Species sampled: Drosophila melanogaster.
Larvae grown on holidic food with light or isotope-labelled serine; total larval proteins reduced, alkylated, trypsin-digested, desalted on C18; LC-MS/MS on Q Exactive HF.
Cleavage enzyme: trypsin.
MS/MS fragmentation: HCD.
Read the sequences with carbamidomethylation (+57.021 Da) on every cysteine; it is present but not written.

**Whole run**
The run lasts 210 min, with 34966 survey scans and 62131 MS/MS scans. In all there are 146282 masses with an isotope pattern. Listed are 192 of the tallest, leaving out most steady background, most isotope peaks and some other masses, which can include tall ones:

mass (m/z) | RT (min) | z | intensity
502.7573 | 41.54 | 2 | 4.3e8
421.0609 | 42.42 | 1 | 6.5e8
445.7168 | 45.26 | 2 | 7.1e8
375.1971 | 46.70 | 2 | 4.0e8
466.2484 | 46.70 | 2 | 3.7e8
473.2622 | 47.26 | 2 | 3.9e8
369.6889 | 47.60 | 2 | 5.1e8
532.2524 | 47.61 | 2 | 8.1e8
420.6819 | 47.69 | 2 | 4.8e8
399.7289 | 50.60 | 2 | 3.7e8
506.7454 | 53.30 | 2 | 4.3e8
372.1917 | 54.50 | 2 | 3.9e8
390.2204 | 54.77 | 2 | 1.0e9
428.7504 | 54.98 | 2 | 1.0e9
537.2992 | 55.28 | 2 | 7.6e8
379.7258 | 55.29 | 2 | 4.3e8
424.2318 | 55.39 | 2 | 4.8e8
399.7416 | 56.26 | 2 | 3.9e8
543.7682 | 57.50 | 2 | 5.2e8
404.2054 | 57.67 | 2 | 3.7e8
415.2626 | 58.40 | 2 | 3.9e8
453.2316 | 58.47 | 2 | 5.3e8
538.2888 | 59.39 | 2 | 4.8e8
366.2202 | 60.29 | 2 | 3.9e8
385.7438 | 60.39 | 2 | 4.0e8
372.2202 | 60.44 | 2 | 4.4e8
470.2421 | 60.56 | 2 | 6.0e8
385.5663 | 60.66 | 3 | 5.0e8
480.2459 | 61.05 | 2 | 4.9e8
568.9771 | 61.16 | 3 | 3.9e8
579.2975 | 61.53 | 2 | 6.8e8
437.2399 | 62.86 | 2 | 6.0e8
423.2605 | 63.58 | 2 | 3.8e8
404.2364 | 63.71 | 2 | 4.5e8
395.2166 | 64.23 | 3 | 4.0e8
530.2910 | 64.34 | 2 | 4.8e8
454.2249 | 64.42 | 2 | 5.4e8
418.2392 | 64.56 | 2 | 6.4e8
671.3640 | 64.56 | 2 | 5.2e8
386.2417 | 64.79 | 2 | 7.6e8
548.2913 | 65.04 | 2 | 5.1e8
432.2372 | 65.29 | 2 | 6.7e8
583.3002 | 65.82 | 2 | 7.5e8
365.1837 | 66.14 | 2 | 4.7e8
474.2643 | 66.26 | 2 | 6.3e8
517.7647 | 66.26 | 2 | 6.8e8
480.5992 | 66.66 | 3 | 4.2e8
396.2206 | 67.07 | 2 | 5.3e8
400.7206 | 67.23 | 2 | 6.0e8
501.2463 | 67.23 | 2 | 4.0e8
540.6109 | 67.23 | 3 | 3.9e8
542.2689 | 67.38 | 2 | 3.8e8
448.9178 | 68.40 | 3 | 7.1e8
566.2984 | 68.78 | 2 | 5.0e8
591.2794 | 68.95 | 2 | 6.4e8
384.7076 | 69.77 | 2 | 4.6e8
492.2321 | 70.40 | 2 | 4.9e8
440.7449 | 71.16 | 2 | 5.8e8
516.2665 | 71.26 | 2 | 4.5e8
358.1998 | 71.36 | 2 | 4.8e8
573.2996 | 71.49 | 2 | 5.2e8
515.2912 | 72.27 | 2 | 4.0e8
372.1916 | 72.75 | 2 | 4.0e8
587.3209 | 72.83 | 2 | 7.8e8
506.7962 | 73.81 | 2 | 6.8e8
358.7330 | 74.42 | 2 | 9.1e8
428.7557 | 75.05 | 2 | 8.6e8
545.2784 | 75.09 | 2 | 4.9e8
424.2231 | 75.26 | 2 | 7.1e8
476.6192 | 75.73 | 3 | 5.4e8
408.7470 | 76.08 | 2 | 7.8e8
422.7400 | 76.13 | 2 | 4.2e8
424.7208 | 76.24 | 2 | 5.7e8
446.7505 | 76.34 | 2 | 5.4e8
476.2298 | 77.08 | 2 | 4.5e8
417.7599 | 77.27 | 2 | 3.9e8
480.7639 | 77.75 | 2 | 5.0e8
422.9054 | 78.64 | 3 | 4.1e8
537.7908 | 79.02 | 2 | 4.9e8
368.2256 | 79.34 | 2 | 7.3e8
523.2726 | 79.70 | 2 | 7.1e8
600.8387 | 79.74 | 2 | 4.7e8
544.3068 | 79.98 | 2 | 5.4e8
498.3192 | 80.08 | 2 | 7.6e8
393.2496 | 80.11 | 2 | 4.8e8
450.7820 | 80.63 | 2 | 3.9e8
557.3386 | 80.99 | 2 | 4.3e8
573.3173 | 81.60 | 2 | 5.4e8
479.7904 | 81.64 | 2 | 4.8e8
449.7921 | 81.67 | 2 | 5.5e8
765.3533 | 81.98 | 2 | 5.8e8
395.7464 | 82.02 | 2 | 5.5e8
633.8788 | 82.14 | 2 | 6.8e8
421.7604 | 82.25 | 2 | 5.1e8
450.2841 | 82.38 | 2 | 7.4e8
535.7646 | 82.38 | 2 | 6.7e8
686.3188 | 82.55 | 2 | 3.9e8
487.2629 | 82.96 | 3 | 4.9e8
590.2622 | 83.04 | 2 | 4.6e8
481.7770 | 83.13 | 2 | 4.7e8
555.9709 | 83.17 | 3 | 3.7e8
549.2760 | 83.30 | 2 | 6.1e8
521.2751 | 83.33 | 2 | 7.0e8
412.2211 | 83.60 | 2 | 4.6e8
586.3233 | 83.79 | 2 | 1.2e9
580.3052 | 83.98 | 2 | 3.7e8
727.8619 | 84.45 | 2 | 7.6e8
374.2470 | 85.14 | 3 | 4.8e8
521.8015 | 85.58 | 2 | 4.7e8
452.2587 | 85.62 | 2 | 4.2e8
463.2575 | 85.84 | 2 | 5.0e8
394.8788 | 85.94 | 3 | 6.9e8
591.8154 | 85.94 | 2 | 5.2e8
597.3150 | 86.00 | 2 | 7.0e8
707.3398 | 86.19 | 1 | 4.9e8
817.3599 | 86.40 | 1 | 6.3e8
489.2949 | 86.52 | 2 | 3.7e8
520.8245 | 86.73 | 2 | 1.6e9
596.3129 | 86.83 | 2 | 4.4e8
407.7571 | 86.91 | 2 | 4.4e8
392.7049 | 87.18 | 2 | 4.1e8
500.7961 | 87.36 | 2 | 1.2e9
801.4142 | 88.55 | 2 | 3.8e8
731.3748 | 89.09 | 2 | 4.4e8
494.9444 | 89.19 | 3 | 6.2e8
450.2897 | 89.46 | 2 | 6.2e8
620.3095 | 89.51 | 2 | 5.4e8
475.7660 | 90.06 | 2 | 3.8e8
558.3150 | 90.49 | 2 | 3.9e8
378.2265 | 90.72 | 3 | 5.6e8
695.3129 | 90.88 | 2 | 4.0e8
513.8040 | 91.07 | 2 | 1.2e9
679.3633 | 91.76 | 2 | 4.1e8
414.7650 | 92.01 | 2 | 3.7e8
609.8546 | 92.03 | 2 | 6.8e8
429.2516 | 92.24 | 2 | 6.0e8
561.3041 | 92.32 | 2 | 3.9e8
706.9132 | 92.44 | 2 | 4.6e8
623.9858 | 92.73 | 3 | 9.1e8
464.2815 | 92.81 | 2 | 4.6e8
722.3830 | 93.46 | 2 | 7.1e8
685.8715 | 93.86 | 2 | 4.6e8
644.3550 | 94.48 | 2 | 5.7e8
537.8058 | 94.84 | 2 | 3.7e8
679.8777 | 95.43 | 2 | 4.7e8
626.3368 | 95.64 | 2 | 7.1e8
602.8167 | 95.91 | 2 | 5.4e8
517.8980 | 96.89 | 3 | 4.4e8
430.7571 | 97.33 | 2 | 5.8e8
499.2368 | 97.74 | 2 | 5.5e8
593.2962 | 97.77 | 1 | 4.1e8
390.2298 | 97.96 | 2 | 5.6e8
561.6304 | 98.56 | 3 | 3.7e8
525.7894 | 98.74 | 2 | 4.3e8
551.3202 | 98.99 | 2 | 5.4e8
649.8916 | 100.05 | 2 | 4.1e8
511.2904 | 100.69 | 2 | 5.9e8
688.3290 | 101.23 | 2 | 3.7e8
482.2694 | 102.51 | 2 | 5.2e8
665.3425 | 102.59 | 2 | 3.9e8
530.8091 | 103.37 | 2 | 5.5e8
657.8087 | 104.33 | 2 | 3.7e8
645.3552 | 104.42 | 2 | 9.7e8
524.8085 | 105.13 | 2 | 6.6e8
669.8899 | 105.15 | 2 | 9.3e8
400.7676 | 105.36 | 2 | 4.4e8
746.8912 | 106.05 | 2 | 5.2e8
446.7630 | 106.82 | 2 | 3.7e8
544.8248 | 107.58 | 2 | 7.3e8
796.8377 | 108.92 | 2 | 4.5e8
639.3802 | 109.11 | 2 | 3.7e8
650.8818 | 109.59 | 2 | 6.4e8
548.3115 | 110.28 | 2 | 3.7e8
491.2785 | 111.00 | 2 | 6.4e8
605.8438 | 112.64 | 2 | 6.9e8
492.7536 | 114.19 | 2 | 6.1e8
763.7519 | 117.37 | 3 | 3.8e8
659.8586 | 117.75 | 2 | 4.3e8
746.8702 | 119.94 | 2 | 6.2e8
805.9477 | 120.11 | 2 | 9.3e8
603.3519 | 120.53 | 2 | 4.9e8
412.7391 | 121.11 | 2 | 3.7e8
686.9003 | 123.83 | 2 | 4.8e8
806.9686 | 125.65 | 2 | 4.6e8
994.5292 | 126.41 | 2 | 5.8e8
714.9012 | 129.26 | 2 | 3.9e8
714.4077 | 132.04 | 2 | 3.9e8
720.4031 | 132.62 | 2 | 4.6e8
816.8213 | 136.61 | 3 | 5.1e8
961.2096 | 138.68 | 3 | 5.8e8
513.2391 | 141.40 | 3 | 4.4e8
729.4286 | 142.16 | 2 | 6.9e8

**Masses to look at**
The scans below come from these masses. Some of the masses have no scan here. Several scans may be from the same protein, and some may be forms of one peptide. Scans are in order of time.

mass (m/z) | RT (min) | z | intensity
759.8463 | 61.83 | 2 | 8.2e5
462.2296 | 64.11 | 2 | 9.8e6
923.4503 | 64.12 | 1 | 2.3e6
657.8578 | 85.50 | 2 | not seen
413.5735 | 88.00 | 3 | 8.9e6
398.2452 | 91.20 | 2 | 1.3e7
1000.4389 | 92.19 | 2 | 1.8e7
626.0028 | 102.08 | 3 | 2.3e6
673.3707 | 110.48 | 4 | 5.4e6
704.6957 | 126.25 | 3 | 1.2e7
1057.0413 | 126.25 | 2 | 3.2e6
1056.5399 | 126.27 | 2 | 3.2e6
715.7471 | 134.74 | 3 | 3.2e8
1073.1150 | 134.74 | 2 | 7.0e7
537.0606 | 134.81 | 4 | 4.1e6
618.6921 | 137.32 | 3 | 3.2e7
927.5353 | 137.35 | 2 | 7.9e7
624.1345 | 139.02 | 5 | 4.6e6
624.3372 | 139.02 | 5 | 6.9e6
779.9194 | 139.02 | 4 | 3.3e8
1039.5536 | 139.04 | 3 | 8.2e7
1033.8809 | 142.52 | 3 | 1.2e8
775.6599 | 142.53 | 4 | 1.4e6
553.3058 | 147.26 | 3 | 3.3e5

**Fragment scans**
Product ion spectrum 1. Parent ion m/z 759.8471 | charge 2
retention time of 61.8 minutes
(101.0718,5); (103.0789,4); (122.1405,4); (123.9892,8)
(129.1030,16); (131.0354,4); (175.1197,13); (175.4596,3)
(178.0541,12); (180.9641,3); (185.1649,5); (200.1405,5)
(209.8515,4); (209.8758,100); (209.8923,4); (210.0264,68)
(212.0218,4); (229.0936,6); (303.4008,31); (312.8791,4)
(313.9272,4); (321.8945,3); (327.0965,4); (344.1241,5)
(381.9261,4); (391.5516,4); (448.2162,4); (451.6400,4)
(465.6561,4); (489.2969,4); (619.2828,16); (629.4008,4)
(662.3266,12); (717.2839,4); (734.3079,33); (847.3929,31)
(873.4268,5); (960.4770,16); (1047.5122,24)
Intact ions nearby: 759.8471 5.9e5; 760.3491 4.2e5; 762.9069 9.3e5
Peak assignments: 101.0718 [imm Q], 175.1197 [y(1)], 229.0936 [b(3)], 327.0965 [b(4)-NH3], 344.1241 [b(4)], 448.2162 [y(4)], 619.2828 [y(6)], 717.2839 [y(7)-NH3], 734.3079 [y(7)], 847.3929 [y(8)], 960.4770 [y(9)], 1047.5122 [y(10)]
Possible sequences: {"GGNDQSLIDGNSGER": 0.99}

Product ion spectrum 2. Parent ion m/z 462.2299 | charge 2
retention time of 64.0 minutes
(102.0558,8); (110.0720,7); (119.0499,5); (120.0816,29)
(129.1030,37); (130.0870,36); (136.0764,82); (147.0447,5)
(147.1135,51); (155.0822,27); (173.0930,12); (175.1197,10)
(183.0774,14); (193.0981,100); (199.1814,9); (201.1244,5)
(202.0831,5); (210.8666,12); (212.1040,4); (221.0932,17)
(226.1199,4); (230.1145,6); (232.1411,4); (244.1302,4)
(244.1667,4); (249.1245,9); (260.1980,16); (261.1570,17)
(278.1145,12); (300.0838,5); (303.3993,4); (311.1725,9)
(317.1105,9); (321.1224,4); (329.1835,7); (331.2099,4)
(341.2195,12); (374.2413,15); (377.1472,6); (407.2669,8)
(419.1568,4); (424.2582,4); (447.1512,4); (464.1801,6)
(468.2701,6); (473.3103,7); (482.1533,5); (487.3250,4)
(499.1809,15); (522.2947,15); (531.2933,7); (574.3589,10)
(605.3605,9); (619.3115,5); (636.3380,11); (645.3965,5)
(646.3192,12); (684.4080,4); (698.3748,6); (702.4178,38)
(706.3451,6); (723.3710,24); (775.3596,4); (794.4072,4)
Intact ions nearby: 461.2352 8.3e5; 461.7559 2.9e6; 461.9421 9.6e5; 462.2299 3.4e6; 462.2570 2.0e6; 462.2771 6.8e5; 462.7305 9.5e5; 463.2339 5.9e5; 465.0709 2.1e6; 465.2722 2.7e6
Peak assignments: 102.0558 [a(1)], 120.0816 [imm F], 129.1030 [y(1)-H2O], 130.0870 [y(1)-NH3], 147.1135 [y(1)], 173.0930 [a(2)], 183.0774 [b(2)-H2O], 260.1980 [y(2)], 317.1105 [int(SND)], 377.1472 [int(NDF)], 407.2669 [y(3)], 464.1801 [int(SNDF)], 499.1809 [b(5)-H2O], 522.2947 [y(4)], 619.3115 [y(5)-NH3], 636.3380 [y(5)], 706.3451 [y(6)-NH3], 723.3710 [y(6)], 794.4072 [y(7)]
Possible sequences: {"EASNDFIK": 0.99}
Likely also present: GYGATVLNK, 2+, precursor 461.76. Ions: 221.0932 [b(2)], 261.1570 [y(2)], 278.1145 [b(3)], 374.2413 [y(3)], 473.3103 [y(4)], 574.3589 [y(5)], 645.3965 [y(6)], 702.4178 [y(7)]

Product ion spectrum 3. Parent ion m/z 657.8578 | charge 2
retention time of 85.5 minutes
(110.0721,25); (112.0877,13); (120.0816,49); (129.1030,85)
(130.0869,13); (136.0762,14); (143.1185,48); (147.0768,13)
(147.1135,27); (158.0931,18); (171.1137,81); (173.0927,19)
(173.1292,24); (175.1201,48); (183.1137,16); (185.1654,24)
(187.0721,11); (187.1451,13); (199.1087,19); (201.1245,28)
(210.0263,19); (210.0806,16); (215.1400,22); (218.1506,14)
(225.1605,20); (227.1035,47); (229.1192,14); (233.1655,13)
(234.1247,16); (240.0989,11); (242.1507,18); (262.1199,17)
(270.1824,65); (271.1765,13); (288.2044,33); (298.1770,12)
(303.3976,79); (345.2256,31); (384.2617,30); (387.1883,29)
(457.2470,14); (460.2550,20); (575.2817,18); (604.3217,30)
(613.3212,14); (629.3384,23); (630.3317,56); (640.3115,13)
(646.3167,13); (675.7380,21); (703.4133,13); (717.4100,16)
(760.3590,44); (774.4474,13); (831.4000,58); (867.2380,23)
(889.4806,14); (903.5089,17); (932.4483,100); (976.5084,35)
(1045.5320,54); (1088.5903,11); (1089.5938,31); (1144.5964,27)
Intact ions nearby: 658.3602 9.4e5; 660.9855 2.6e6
Peak assignments: 112.0877 [imm R-NH3], 143.1185 [a(2)], 158.0931 [y(1)-NH3], 171.1137 [b(2)], 175.1201 [y(1)], 270.1824 [b(3)], 345.2256 [y(3)], 460.2550 [y(4)], 575.2817 [y(5)], 646.3167 [y(6)], 760.3590 [y(7)], 831.4000 [y(8)], 932.4483 [y(9)], 1045.5320 [y(10)], 1144.5964 [y(11)]
Possible sequences: {"AVVLTANADDLGR": 0.99}

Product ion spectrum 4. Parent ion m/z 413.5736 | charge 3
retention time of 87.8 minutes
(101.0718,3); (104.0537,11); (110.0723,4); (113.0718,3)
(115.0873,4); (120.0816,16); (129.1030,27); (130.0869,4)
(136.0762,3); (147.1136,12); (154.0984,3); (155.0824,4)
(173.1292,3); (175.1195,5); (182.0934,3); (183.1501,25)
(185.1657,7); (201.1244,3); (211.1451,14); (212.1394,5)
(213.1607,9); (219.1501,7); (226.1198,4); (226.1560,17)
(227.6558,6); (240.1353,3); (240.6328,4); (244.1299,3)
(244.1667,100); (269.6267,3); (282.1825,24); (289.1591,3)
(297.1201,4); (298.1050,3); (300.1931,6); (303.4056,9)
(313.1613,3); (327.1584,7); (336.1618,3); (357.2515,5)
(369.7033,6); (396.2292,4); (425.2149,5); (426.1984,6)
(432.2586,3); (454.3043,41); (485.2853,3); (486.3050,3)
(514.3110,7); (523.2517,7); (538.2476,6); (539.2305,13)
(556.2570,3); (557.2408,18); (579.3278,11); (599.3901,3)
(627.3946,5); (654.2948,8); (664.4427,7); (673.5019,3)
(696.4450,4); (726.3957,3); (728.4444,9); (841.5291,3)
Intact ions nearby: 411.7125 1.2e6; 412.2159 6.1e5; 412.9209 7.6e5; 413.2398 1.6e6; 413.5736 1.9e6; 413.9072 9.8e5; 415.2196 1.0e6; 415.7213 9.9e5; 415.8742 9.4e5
Peak assignments: 101.0718 [a(1)], 104.0537 [imm M], 129.1030 [y(1)-H2O], 130.0869 [y(1)-NH3], 147.1136 [y(1)], 182.0934 [b(2)-H2O], 183.1501 [int(PI-CO)], 211.1451 [int(PI)], 226.1560 [y(2)-H2O], 227.6558 [y(4)++], 244.1299 [int(DK)], 244.1667 [y(2)], 297.1201 [b(3)-H2O], 298.1050 [b(3)-NH3], 327.1584 [b(6)-H2O++], 336.1618 [b(6)++], 357.2515 [y(3)], 425.2149 [b(4)-H2O], 426.1984 [b(4)-NH3], 454.3043 [y(4)], 556.2570 [b(5)-H2O], 557.2408 [b(5)-NH3], 654.2948 [b(6)-NH3], 664.4427 [y(6)]
Possible sequences: {"QADKMPIPLPK as its M+1 isotope": 0.99}

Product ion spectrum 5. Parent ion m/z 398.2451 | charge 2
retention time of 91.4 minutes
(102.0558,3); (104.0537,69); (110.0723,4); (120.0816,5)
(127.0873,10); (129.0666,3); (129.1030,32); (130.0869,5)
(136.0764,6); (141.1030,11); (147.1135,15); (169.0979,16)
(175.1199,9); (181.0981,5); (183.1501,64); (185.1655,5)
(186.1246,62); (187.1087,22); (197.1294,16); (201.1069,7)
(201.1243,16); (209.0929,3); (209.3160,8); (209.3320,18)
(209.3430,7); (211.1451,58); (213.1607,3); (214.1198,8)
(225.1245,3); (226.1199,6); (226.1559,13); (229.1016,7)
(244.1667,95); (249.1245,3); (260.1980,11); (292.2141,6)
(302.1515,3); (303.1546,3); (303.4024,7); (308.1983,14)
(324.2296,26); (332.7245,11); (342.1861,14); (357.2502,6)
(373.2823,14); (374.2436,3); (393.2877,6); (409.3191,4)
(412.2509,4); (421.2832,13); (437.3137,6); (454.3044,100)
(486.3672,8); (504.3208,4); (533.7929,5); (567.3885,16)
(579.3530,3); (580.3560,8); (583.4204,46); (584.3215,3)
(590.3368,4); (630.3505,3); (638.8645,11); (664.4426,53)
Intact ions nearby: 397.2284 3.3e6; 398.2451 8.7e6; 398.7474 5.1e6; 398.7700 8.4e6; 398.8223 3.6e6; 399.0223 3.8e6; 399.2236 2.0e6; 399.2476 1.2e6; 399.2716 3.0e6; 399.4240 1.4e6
Peak assignments: 104.0537 [imm M], 129.1030 [y(1)-H2O], 130.0869 [y(1)-NH3], 147.1135 [y(1)], 201.1069 [a(2)], 226.1559 [y(2)-H2O], 229.1016 [b(2)], 244.1667 [y(2)], 308.1983 [int(PIP)], 324.2296 [int(IPL)], 332.7245 [y(6)++], 342.1861 [b(3)], 357.2502 [y(3)], 421.2832 [int(PIPL)], 454.3044 [y(4)], 567.3885 [y(5)], 664.4426 [y(6)]
Possible sequences: {"MPIPLPK": 0.99}

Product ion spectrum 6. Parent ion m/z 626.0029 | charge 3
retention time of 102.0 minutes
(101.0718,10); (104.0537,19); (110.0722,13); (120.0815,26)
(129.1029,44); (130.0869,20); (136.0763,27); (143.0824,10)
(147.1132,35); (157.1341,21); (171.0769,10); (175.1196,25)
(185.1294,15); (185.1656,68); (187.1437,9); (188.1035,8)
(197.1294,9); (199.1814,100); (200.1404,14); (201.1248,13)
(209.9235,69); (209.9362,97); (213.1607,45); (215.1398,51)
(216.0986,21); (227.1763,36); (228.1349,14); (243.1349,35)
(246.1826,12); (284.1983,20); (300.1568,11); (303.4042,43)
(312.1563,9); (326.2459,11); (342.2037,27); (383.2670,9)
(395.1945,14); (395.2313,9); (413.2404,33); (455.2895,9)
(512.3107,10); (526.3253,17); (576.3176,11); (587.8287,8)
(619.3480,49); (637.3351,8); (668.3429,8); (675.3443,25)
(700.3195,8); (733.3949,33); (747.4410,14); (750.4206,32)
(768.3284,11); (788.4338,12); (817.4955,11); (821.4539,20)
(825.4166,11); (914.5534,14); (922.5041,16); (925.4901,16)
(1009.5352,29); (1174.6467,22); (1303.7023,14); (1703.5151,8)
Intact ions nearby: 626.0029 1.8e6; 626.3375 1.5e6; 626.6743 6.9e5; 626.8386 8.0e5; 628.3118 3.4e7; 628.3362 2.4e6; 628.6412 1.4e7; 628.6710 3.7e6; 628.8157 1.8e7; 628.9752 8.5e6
Peak assignments: 101.0718 [imm Q], 104.0537 [imm M], 120.0815 [imm F], 129.1029 [y(1)-H2O], 130.0869 [y(1)-NH3], 147.1132 [y(1)], 197.1294 [y(3)++], 199.1814 [a(2)], 227.1763 [b(2)], 246.1826 [y(2)], 587.8287 [y(10)++], 619.3480 [y(5)], 747.4410 [y(6)], 825.4166 [y(14)++], 1174.6467 [y(10)], 1303.7023 [y(11)]
Possible sequences: {"LLNTMEGEQLKPEFVK": 0.99}

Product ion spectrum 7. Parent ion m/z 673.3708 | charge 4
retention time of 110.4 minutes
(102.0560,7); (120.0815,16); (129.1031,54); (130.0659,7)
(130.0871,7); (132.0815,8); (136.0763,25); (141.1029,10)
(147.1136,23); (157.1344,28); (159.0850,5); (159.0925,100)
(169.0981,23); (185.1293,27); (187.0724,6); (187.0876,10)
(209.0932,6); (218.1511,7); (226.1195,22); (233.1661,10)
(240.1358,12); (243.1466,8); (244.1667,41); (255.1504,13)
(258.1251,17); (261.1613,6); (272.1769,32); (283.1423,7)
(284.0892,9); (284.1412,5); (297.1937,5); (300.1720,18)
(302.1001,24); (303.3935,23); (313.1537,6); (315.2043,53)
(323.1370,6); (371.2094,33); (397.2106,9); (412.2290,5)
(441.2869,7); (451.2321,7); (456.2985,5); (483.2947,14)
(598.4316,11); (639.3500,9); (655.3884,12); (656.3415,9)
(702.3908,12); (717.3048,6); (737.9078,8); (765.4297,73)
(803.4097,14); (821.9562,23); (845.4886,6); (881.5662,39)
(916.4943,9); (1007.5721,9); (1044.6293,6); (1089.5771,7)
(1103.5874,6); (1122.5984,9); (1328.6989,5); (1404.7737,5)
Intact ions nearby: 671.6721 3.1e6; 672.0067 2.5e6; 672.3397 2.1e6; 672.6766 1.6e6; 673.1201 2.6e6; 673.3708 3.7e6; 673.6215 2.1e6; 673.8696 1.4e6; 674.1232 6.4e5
Peak assignments: 120.0815 [imm F], 129.1031 [y(1)-H2O], 130.0871 [y(1)-NH3], 141.1029 [int(PA-CO)], 147.1136 [y(1)], 157.1344 [a(2)], 159.0925 [imm W], 169.0981 [int(PA)], 185.1293 [b(2)], 218.1511 [y(2)], 233.1661 [int(LF-CO)], 240.1358 [int(PAA)], 243.1466 [int(NK)], 258.1251 [int(AW)], 261.1613 [int(LF)], 272.1769 [int(WL-CO)], 283.1423 [int(PAN)], 297.1937 [y(3)-H2O], 300.1720 [int(WL)], 315.2043 [y(3)], 371.2094 [b(3)], 397.2106 [int(PALD)], 451.2321 [int(PANPA)], 483.2947 [y(5)], 639.3500 [int(PALDNK)], 702.3908 [y(14)++], 737.9078 [y(15)++], 765.4297 [y(8)], 821.9562 [y(17)++], 1007.5721 [y(10)], 1103.5874 [y(22)++], 1122.5984 [y(11)]
Possible sequences: {"LAWLFSSNKPAAPALDNKPANPAPAK as its M+1 isotope": 0.98}

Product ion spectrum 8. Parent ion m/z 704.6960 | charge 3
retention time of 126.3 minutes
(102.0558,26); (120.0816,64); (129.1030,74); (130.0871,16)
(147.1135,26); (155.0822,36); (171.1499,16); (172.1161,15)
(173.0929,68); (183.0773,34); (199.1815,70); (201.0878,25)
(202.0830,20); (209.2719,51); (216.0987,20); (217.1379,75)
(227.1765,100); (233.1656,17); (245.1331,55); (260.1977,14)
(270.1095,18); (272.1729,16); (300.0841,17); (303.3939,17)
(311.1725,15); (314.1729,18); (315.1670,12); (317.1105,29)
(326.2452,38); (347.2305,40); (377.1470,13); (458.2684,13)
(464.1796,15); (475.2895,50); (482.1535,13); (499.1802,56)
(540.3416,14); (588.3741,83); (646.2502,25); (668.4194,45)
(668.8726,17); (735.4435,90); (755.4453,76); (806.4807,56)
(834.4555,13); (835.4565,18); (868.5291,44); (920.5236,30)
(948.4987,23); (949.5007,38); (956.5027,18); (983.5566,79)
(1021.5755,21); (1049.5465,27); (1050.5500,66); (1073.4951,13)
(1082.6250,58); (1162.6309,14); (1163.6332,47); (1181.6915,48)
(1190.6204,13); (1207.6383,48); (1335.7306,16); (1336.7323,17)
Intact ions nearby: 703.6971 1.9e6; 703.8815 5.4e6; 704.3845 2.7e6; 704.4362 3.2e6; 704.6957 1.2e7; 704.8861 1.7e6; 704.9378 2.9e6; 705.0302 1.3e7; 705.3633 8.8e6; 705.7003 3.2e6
Peak assignments: 102.0558 [a(1)], 120.0816 [imm F], 129.1030 [y(1)-H2O], 130.0871 [y(1)-NH3], 147.1135 [y(1)], 173.0929 [a(2)], 183.0773 [b(2)-H2O], 201.0878 [b(2)], 260.1977 [y(2)], 270.1095 [b(3)-H2O], 315.1670 [int(KGE)], 317.1105 [int(SND)], 347.2305 [y(3)], 377.1470 [int(NDF)], 464.1796 [int(SNDF)], 475.2895 [y(4)], 499.1802 [b(5)-H2O], 588.3741 [y(5)], 646.2502 [b(6)-H2O], 735.4435 [y(6)], 806.4807 [y(7)], 920.5236 [y(8)], 956.5027 [y(17)++], 1021.5755 [y(9)], 1073.4951 [b(10)-H2O], 1190.6204 [y(11)-NH3], 1207.6383 [y(11)], 1335.7306 [y(12)], 1336.7323 [y(12) 13C]
Possible sequences: {"EASNDFIKGETNAFIQSIK": 0.99}
Likely also present: MLLTNMNTLLSR, 2+, precursor 703.88. Ions: 245.1331 [b(2)], 834.4555 [y(7)], 948.4987 [y(8)], 1049.5465 [y(9)], 1162.6309 [y(10)]

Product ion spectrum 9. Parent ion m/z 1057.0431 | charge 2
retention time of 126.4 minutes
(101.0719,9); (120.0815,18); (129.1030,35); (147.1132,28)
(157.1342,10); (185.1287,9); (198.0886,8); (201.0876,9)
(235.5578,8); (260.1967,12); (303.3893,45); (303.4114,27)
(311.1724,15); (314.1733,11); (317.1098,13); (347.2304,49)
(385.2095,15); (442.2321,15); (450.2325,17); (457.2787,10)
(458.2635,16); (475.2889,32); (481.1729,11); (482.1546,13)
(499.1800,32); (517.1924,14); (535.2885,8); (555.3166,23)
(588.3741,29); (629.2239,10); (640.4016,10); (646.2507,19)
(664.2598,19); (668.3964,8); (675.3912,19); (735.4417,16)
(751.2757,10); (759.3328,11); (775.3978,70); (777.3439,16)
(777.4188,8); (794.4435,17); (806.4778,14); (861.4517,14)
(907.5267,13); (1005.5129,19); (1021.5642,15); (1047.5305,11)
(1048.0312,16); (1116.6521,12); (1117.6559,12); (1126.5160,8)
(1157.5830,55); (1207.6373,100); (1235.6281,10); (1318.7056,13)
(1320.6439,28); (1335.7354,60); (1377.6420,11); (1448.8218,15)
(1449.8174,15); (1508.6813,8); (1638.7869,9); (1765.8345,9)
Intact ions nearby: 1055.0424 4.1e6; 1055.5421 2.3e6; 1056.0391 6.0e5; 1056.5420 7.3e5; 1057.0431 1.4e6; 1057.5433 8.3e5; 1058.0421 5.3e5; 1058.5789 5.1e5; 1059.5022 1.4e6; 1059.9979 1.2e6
Peak assignments: 101.0719 [imm Q], 120.0815 [imm F], 129.1030 [y(1)-H2O], 147.1132 [y(1)], 201.0876 [b(2)], 260.1967 [y(2)], 317.1098 [int(SND)], 347.2304 [y(3)], 457.2787 [y(4)-H2O], 458.2635 [y(4)-NH3], 475.2889 [y(4)], 499.1800 [b(5)-H2O], 517.1924 [b(5)], 588.3741 [y(5)], 646.2507 [b(6)-H2O], 664.2598 [b(6)], 735.4417 [y(6)], 759.3328 [b(7)-H2O], 777.3439 [b(7)], 806.4778 [y(7)], 1021.5642 [y(9)], 1047.5305 [p-H2O++], 1048.0312 [p-NH3++], 1207.6373 [y(11)], 1318.7056 [y(12)-NH3], 1335.7354 [y(12)], 1377.6420 [b(13)], 1448.8218 [y(13)], 1449.8174 [y(13) 13C], 1765.8345 [b(16)]
Possible sequences: {"EASNDFIKGETNAFIQSIK as its M+1 isotope": 0.99}

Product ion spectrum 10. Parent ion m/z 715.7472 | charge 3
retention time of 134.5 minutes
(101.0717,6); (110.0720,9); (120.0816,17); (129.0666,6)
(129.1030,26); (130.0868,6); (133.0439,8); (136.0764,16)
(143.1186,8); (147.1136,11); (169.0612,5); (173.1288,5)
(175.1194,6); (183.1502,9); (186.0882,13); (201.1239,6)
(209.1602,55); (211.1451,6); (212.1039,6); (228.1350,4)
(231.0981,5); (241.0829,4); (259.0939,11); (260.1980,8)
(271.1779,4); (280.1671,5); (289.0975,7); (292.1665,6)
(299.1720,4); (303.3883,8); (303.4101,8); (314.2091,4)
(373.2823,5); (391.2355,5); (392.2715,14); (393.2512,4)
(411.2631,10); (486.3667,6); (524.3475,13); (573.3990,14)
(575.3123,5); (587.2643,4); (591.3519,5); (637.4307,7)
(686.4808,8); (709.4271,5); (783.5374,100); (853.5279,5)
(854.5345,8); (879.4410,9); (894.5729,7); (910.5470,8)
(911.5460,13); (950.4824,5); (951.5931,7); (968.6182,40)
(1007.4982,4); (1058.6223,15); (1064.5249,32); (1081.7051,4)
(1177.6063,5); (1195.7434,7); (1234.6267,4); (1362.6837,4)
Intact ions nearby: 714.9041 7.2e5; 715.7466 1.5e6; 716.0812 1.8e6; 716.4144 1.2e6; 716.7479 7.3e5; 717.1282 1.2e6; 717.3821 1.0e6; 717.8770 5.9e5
Peak assignments: 101.0717 [imm Q], 129.0666 [int(GA)], 129.1030 [y(1)-H2O], 130.0868 [y(1)-NH3], 133.0439 [imm C(cam)], 136.0764 [imm Y], 147.1136 [y(1)], 173.1288 [int(VT-CO)], 183.1502 [int(PL-CO)], 186.0882 [int(GQ)], 201.1239 [int(VT)], 211.1451 [int(PL)], 228.1350 [int(GGI)], 260.1980 [y(2)], 289.0975 [int(CGA)], 292.1665 [b(2)], 299.1720 [int(IGQ)], 314.2091 [int(LSL)], 373.2823 [y(3)], 391.2355 [b(3)], 392.2715 [y(7)++], 411.2631 [int(PLSL)], 486.3667 [y(4)], 524.3475 [int(PLSLL)], 573.3990 [y(5)], 591.3519 [b(5)], 637.4307 [int(PLSLLL)], 686.4808 [y(6)], 783.5374 [y(7)], 879.4410 [b(8)], 894.5729 [y(8)-NH3], 950.4824 [b(9)], 951.5931 [y(9)-NH3], 968.6182 [y(9)], 1007.4982 [b(10)], 1064.5249 [b(11)], 1081.7051 [y(10)], 1177.6063 [b(12)], 1195.7434 [y(12)], 1234.6267 [b(13)], 1362.6837 [b(14)]
Possible sequences: {"YKVTVCGAAGGIGQPLSLLLK": 0.99}

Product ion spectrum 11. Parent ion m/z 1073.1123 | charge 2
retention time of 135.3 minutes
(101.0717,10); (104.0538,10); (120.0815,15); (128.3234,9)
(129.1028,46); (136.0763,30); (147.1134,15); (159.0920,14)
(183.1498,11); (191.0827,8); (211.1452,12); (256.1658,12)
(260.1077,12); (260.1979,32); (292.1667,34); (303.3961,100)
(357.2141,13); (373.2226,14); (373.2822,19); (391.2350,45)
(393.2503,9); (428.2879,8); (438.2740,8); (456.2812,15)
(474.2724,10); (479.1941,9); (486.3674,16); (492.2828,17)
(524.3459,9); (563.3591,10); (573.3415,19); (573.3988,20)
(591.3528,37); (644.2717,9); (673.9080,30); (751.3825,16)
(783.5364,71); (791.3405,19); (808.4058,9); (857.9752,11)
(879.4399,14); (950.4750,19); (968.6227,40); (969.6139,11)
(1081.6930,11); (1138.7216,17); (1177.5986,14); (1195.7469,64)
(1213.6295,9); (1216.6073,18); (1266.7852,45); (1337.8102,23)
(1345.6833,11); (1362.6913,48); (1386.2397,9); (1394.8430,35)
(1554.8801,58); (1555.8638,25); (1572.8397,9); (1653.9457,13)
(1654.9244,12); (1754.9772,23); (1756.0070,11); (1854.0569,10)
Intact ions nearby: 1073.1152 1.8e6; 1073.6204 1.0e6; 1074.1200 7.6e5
The same neutral mass as scan 10, at another charge. Recurring here: that scan's y(2), y(3), y(4), y(5), y(7), y(9), y(10) and y(12).
Peak assignments: 101.0717 [imm Q], 129.1028 [y(1)-H2O], 136.0763 [imm Y], 147.1134 [y(1)], 183.1498 [int(PL-CO)], 211.1452 [int(PL)], 260.1077 [int(VC)], 260.1979 [y(2)], 292.1667 [b(2)], 373.2226 [b(3)-H2O], 373.2822 [y(3)], 391.2350 [b(3)], 428.2879 [int(KVTV)], 474.2724 [b(4)-H2O], 486.3674 [y(4)], 492.2828 [b(4)], 524.3459 [int(PLSLL)], 563.3591 [a(5)], 573.3415 [b(5)-H2O], 573.3988 [y(5)], 591.3528 [b(5)], 751.3825 [b(6)], 783.5364 [y(7)], 808.4058 [b(7)], 879.4399 [b(8)], 950.4750 [b(9)], 968.6227 [y(9)], 1081.6930 [y(10)], 1138.7216 [y(11)], 1177.5986 [b(12)], 1195.7469 [y(12)], 1266.7852 [y(13)], 1337.8102 [y(14)], 1362.6913 [b(14)], 1394.8430 [y(15)], 1554.8801 [y(16)], 1572.8397 [b(16)], 1653.9457 [y(17)], 1754.9772 [y(18)], 1854.0569 [y(19)]
Possible sequences: {"YKVTVCGAAGGIGQPLSLLLK": 0.99}

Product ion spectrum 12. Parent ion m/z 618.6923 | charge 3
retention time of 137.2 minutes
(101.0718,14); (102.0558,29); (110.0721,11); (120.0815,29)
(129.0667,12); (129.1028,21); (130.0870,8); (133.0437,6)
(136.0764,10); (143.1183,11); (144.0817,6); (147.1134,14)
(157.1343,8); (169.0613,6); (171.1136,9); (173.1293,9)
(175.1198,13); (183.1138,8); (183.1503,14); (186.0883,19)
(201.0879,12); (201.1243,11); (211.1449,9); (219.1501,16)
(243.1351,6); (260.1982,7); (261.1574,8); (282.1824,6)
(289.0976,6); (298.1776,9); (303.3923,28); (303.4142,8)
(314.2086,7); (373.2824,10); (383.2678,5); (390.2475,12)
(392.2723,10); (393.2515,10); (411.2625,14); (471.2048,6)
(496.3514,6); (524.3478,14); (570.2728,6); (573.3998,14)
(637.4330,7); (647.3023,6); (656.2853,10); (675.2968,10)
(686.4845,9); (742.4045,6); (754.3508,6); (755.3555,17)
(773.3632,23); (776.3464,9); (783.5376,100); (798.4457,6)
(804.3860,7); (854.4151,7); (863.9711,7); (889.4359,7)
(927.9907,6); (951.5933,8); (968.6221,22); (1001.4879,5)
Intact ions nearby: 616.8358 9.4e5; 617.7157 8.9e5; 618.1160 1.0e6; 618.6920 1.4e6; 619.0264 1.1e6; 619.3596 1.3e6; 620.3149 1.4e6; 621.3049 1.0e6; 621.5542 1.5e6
Against scan 11, the neutral mass is about 291.15 Da lighter. Shared peaks include that scan's y(1), y(2), y(3), y(5), y(7) and y(9). Shifted by that mass: scan 11's b(4) to 201.1243 (b(2) here).
Peak assignments: 101.0718 [imm Q], 129.1028 [y(1)-H2O], 130.0870 [y(1)-NH3], 133.0437 [imm C(cam)], 147.1134 [y(1)], 173.1293 [a(2)], 183.1138 [b(2)-H2O], 186.0883 [int(AGG)], 201.1243 [b(2)], 260.1982 [y(2)], 282.1824 [b(3)-H2O], 289.0976 [int(CGA)], 298.1776 [int(PLS)], 314.2086 [int(LSL)], 373.2824 [y(3)], 383.2678 [y(7)-H2O++], 392.2723 [y(7)++], 411.2625 [int(PLSL)], 524.3478 [int(PLSLL)], 570.2728 [b(6)-H2O], 573.3998 [y(5)], 637.4330 [int(PLSLLL)], 686.4845 [y(6)], 755.3555 [b(9)-H2O], 773.3632 [b(9)], 783.5376 [y(7)], 951.5933 [y(9)-NH3], 968.6221 [y(9)]
Possible sequences: {"VTVCGAAGGIGQPLSLLLK": 0.99}

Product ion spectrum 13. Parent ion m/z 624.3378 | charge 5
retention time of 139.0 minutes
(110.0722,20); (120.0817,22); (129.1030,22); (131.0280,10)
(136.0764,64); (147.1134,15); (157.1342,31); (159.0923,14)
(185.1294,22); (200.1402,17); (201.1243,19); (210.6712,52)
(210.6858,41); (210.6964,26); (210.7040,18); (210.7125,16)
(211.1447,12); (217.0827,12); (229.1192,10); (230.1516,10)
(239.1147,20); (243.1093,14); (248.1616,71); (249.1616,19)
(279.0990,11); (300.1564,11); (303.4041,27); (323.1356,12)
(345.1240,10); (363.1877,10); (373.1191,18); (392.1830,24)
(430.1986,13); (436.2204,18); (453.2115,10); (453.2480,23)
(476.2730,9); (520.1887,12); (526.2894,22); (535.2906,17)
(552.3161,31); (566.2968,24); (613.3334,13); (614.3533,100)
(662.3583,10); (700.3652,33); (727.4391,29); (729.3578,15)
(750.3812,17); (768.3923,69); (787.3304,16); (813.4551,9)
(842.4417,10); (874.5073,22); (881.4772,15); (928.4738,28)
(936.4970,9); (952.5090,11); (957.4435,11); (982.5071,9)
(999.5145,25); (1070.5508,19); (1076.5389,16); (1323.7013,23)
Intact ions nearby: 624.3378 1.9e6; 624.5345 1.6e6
Peak assignments: 110.0722 [imm H], 129.1030 [y(1)-H2O], 136.0764 [imm Y], 147.1134 [y(1)], 157.1342 [int(LA-CO)], 185.1294 [int(LA)], 201.1243 [int(VT)], 211.1447 [int(PL)], 217.0827 [int(TD)], 229.1192 [int(DL)], 230.1516 [y(2)-H2O], 239.1147 [int(HT)], 243.1093 [b(2)], 248.1616 [y(2)], 279.0990 [int(YD)], 300.1564 [int(DLA)], 323.1356 [b(3)-NH3], 363.1877 [y(3)], 392.1830 [int(LYD)], 436.2204 [b(4)-NH3], 453.2115 [int(DLSH)], 453.2480 [b(4)], 476.2730 [y(4)], 526.2894 [int(PLVTD)], 535.2906 [b(5)-NH3], 552.3161 [b(5)], 613.3334 [y(5)], 662.3583 [y(13)++], 700.3652 [y(6)], 750.3812 [b(7)-H2O], 768.3923 [b(7)], 813.4551 [y(7)], 881.4772 [b(8)], 928.4738 [y(8)], 952.5090 [b(9)], 999.5145 [y(9)], 1070.5508 [y(10)], 1323.7013 [y(13)]
Possible sequences: {"QNPLVTDLALYDIVHTPGVAADLSHIDTK as its M+1 isotope": 0.99}

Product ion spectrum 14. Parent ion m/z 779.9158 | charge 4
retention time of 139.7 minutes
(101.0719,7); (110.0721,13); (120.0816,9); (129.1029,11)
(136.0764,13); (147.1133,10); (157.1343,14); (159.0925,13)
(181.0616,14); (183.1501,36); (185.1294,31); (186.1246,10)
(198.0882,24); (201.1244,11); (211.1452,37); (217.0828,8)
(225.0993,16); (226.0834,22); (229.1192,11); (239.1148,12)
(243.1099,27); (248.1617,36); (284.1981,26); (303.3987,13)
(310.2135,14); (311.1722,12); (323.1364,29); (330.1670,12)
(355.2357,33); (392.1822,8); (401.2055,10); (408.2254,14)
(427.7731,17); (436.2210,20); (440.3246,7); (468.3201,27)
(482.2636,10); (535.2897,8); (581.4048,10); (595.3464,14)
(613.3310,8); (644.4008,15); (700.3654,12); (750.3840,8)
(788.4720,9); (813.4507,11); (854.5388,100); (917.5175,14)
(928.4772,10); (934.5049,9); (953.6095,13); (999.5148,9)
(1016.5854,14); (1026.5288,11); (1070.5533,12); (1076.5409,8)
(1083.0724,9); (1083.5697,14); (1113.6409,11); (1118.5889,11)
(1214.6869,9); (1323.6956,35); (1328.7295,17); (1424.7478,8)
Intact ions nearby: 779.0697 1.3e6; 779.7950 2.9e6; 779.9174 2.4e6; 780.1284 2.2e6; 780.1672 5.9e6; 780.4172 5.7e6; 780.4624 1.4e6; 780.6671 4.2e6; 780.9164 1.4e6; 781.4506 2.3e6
Peak assignments: 101.0719 [a(1)], 110.0721 [imm H], 129.1029 [y(1)-H2O], 136.0764 [imm Y], 147.1133 [y(1)], 225.0993 [b(2)-H2O], 226.0834 [b(2)-NH3], 243.1099 [b(2)], 248.1617 [y(2)], 310.2135 [int(PLV)], 323.1364 [b(3)-NH3], 330.1670 [int(TDL)], 392.1822 [int(LYD)], 401.2055 [int(TDLA)], 436.2210 [b(4)-NH3], 535.2897 [b(5)-NH3], 613.3310 [y(5)], 700.3654 [y(6)], 750.3840 [b(7)-H2O], 813.4507 [y(7)], 928.4772 [y(8)], 934.5049 [b(9)-H2O], 999.5148 [y(9)], 1026.5288 [y(19)++], 1070.5533 [y(10)], 1083.0724 [y(20)++], 1083.5697 [y(20)++ 13C], 1118.5889 [y(21)++], 1323.6956 [y(13)], 1424.7478 [y(14)]
Possible sequences: {"QNPLVTDLALYDIVHTPGVAADLSHIDTK": 0.99}

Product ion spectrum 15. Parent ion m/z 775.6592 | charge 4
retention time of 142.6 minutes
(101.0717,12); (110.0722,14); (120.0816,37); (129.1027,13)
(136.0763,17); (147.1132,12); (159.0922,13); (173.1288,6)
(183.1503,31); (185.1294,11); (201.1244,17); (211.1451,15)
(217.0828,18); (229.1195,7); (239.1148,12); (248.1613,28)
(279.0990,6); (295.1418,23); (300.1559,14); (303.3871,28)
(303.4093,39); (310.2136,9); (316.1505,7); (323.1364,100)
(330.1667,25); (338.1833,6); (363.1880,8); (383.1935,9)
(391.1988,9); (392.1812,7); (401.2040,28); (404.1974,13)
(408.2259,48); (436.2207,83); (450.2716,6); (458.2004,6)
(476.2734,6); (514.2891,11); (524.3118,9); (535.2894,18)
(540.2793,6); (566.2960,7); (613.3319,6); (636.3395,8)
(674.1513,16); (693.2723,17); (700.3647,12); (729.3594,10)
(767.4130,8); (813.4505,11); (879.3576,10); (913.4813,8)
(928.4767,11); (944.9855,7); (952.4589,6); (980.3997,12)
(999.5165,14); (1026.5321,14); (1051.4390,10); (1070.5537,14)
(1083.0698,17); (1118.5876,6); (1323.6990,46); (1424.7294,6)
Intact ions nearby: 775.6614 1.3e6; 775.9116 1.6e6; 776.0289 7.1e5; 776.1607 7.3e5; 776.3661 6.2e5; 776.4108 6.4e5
Relative to scan 14, this peptide measures about 17.03 Da lighter. Recurring here: that scan's y(7), y(8), y(9), y(10), y(13), y(19)++, y(20)++ and y(21)++.
Peak assignments: 101.0717 [imm Q], 110.0722 [imm H], 129.1027 [y(1)-H2O], 136.0763 [imm Y], 147.1132 [y(1)], 173.1288 [int(VT-CO)], 183.1503 [int(PL-CO)], 185.1294 [int(LA)], 201.1244 [int(VT)], 211.1451 [int(PL)], 217.0828 [int(TD)], 229.1195 [int(DL)], 239.1148 [int(HT)], 248.1613 [y(2)], 279.0990 [int(YD)], 295.1418 [a(3)], 300.1559 [int(DLA)], 310.2136 [int(PLV)], 316.1505 [int(VTD)], 323.1364 [b(3)], 330.1667 [int(TDL)], 338.1833 [int(VHT)], 363.1880 [y(3)], 392.1812 [int(LYD)], 401.2040 [int(TDLA)], 408.2259 [a(4)], 436.2207 [b(4)], 476.2734 [y(4)], 535.2894 [b(5)], 613.3319 [y(5)], 636.3395 [b(6)], 700.3647 [y(6)], 813.4505 [y(7)], 928.4767 [y(8)], 999.5165 [y(9)], 1026.5321 [y(19)++], 1070.5537 [y(10)], 1083.0698 [y(20)++], 1118.5876 [y(21)++], 1323.6990 [y(13)]
Possible sequences: {"(pyro)-QNPLVTDLALYDIVHTPGVAADLSHIDTK": 0.99}

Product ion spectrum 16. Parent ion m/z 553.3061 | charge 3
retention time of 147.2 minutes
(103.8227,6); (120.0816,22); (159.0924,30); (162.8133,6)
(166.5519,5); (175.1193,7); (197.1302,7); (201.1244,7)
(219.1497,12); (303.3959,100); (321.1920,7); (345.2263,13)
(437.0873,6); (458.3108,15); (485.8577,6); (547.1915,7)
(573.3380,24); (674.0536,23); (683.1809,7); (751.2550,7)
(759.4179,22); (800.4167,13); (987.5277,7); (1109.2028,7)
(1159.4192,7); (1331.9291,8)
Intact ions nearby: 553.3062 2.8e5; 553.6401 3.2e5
Peak assignments: 120.0816 [imm F], 159.0924 [imm W], 175.1193 [y(1)], 197.1302 [int(PV)], 219.1497 [a(2)], 345.2263 [y(3)], 458.3108 [y(4)], 573.3380 [y(5)], 759.4179 [y(6)], 800.4167 [b(7)], 987.5277 [y(8)]
Possible sequences: {"FVDPVLEVWDIIGR": 0.99}

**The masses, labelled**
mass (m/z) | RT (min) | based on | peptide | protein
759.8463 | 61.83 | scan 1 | GGNDQSLIDGNSGER | CCS-RA
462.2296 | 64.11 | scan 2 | EASNDFIK | Argk1
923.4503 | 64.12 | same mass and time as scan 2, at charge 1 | EASNDFIK | Argk1
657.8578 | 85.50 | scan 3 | AVVLTANADDLGR | CCS-RA
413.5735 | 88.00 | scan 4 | QADKMPIPLPK as its M+1 isotope | Argk1
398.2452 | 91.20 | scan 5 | MPIPLPK | Argk1
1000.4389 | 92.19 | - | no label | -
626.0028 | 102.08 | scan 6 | LLNTMEGEQLKPEFVK | GstD2
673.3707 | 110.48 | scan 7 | LAWLFSSNKPAAPALDNKPANPAPAK as its M+1 isotope | Argk1
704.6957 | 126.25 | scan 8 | EASNDFIKGETNAFIQSIK | Argk1
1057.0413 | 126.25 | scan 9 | EASNDFIKGETNAFIQSIK as its M+1 isotope | Argk1
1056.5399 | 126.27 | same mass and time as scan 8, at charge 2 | EASNDFIKGETNAFIQSIK | Argk1
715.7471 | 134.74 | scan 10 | YKVTVCGAAGGIGQPLSLLLK | Mdh2
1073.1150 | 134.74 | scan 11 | YKVTVCGAAGGIGQPLSLLLK | Mdh2
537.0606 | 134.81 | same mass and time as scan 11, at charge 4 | YKVTVCGAAGGIGQPLSLLLK | Mdh2
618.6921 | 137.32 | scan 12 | VTVCGAAGGIGQPLSLLLK | Mdh2
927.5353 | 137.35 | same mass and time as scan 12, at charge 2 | VTVCGAAGGIGQPLSLLLK | Mdh2
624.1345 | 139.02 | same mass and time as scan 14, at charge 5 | QNPLVTDLALYDIVHTPGVAADLSHIDTK | Mdh2
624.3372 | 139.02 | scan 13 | QNPLVTDLALYDIVHTPGVAADLSHIDTK as its M+1 isotope | Mdh2
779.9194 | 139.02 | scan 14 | QNPLVTDLALYDIVHTPGVAADLSHIDTK | Mdh2
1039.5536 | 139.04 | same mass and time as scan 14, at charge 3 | QNPLVTDLALYDIVHTPGVAADLSHIDTK | Mdh2
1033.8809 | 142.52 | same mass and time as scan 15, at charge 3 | (pyro)-QNPLVTDLALYDIVHTPGVAADLSHIDTK | Mdh2
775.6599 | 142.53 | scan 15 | (pyro)-QNPLVTDLALYDIVHTPGVAADLSHIDTK | Mdh2
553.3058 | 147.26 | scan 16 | FVDPVLEVWDIIGR | CCS-RA

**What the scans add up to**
- Scans 1, 3 and 16: 3 peptides of Extracellular superoxide dismutase [Cu-Zn] (CCS-RA, C6TP82). These scans cover residues 191-232 of its 276 residues.
- Scans 2, 4, 5, 7, 8 and 9: 5 peptides of Isoform A of Arginine kinase 1 (Argk1, P48610-2). These scans cover residues 18-43, 127-137 and 176-194 of its 562 residues.
- Scans 10, 11, 12, 13, 14 and 15: 3 peptides of Malate dehydrogenase, mitochondrial (Mdh2, Q9VEB1). These scans cover residues 25-74 of its 336 residues.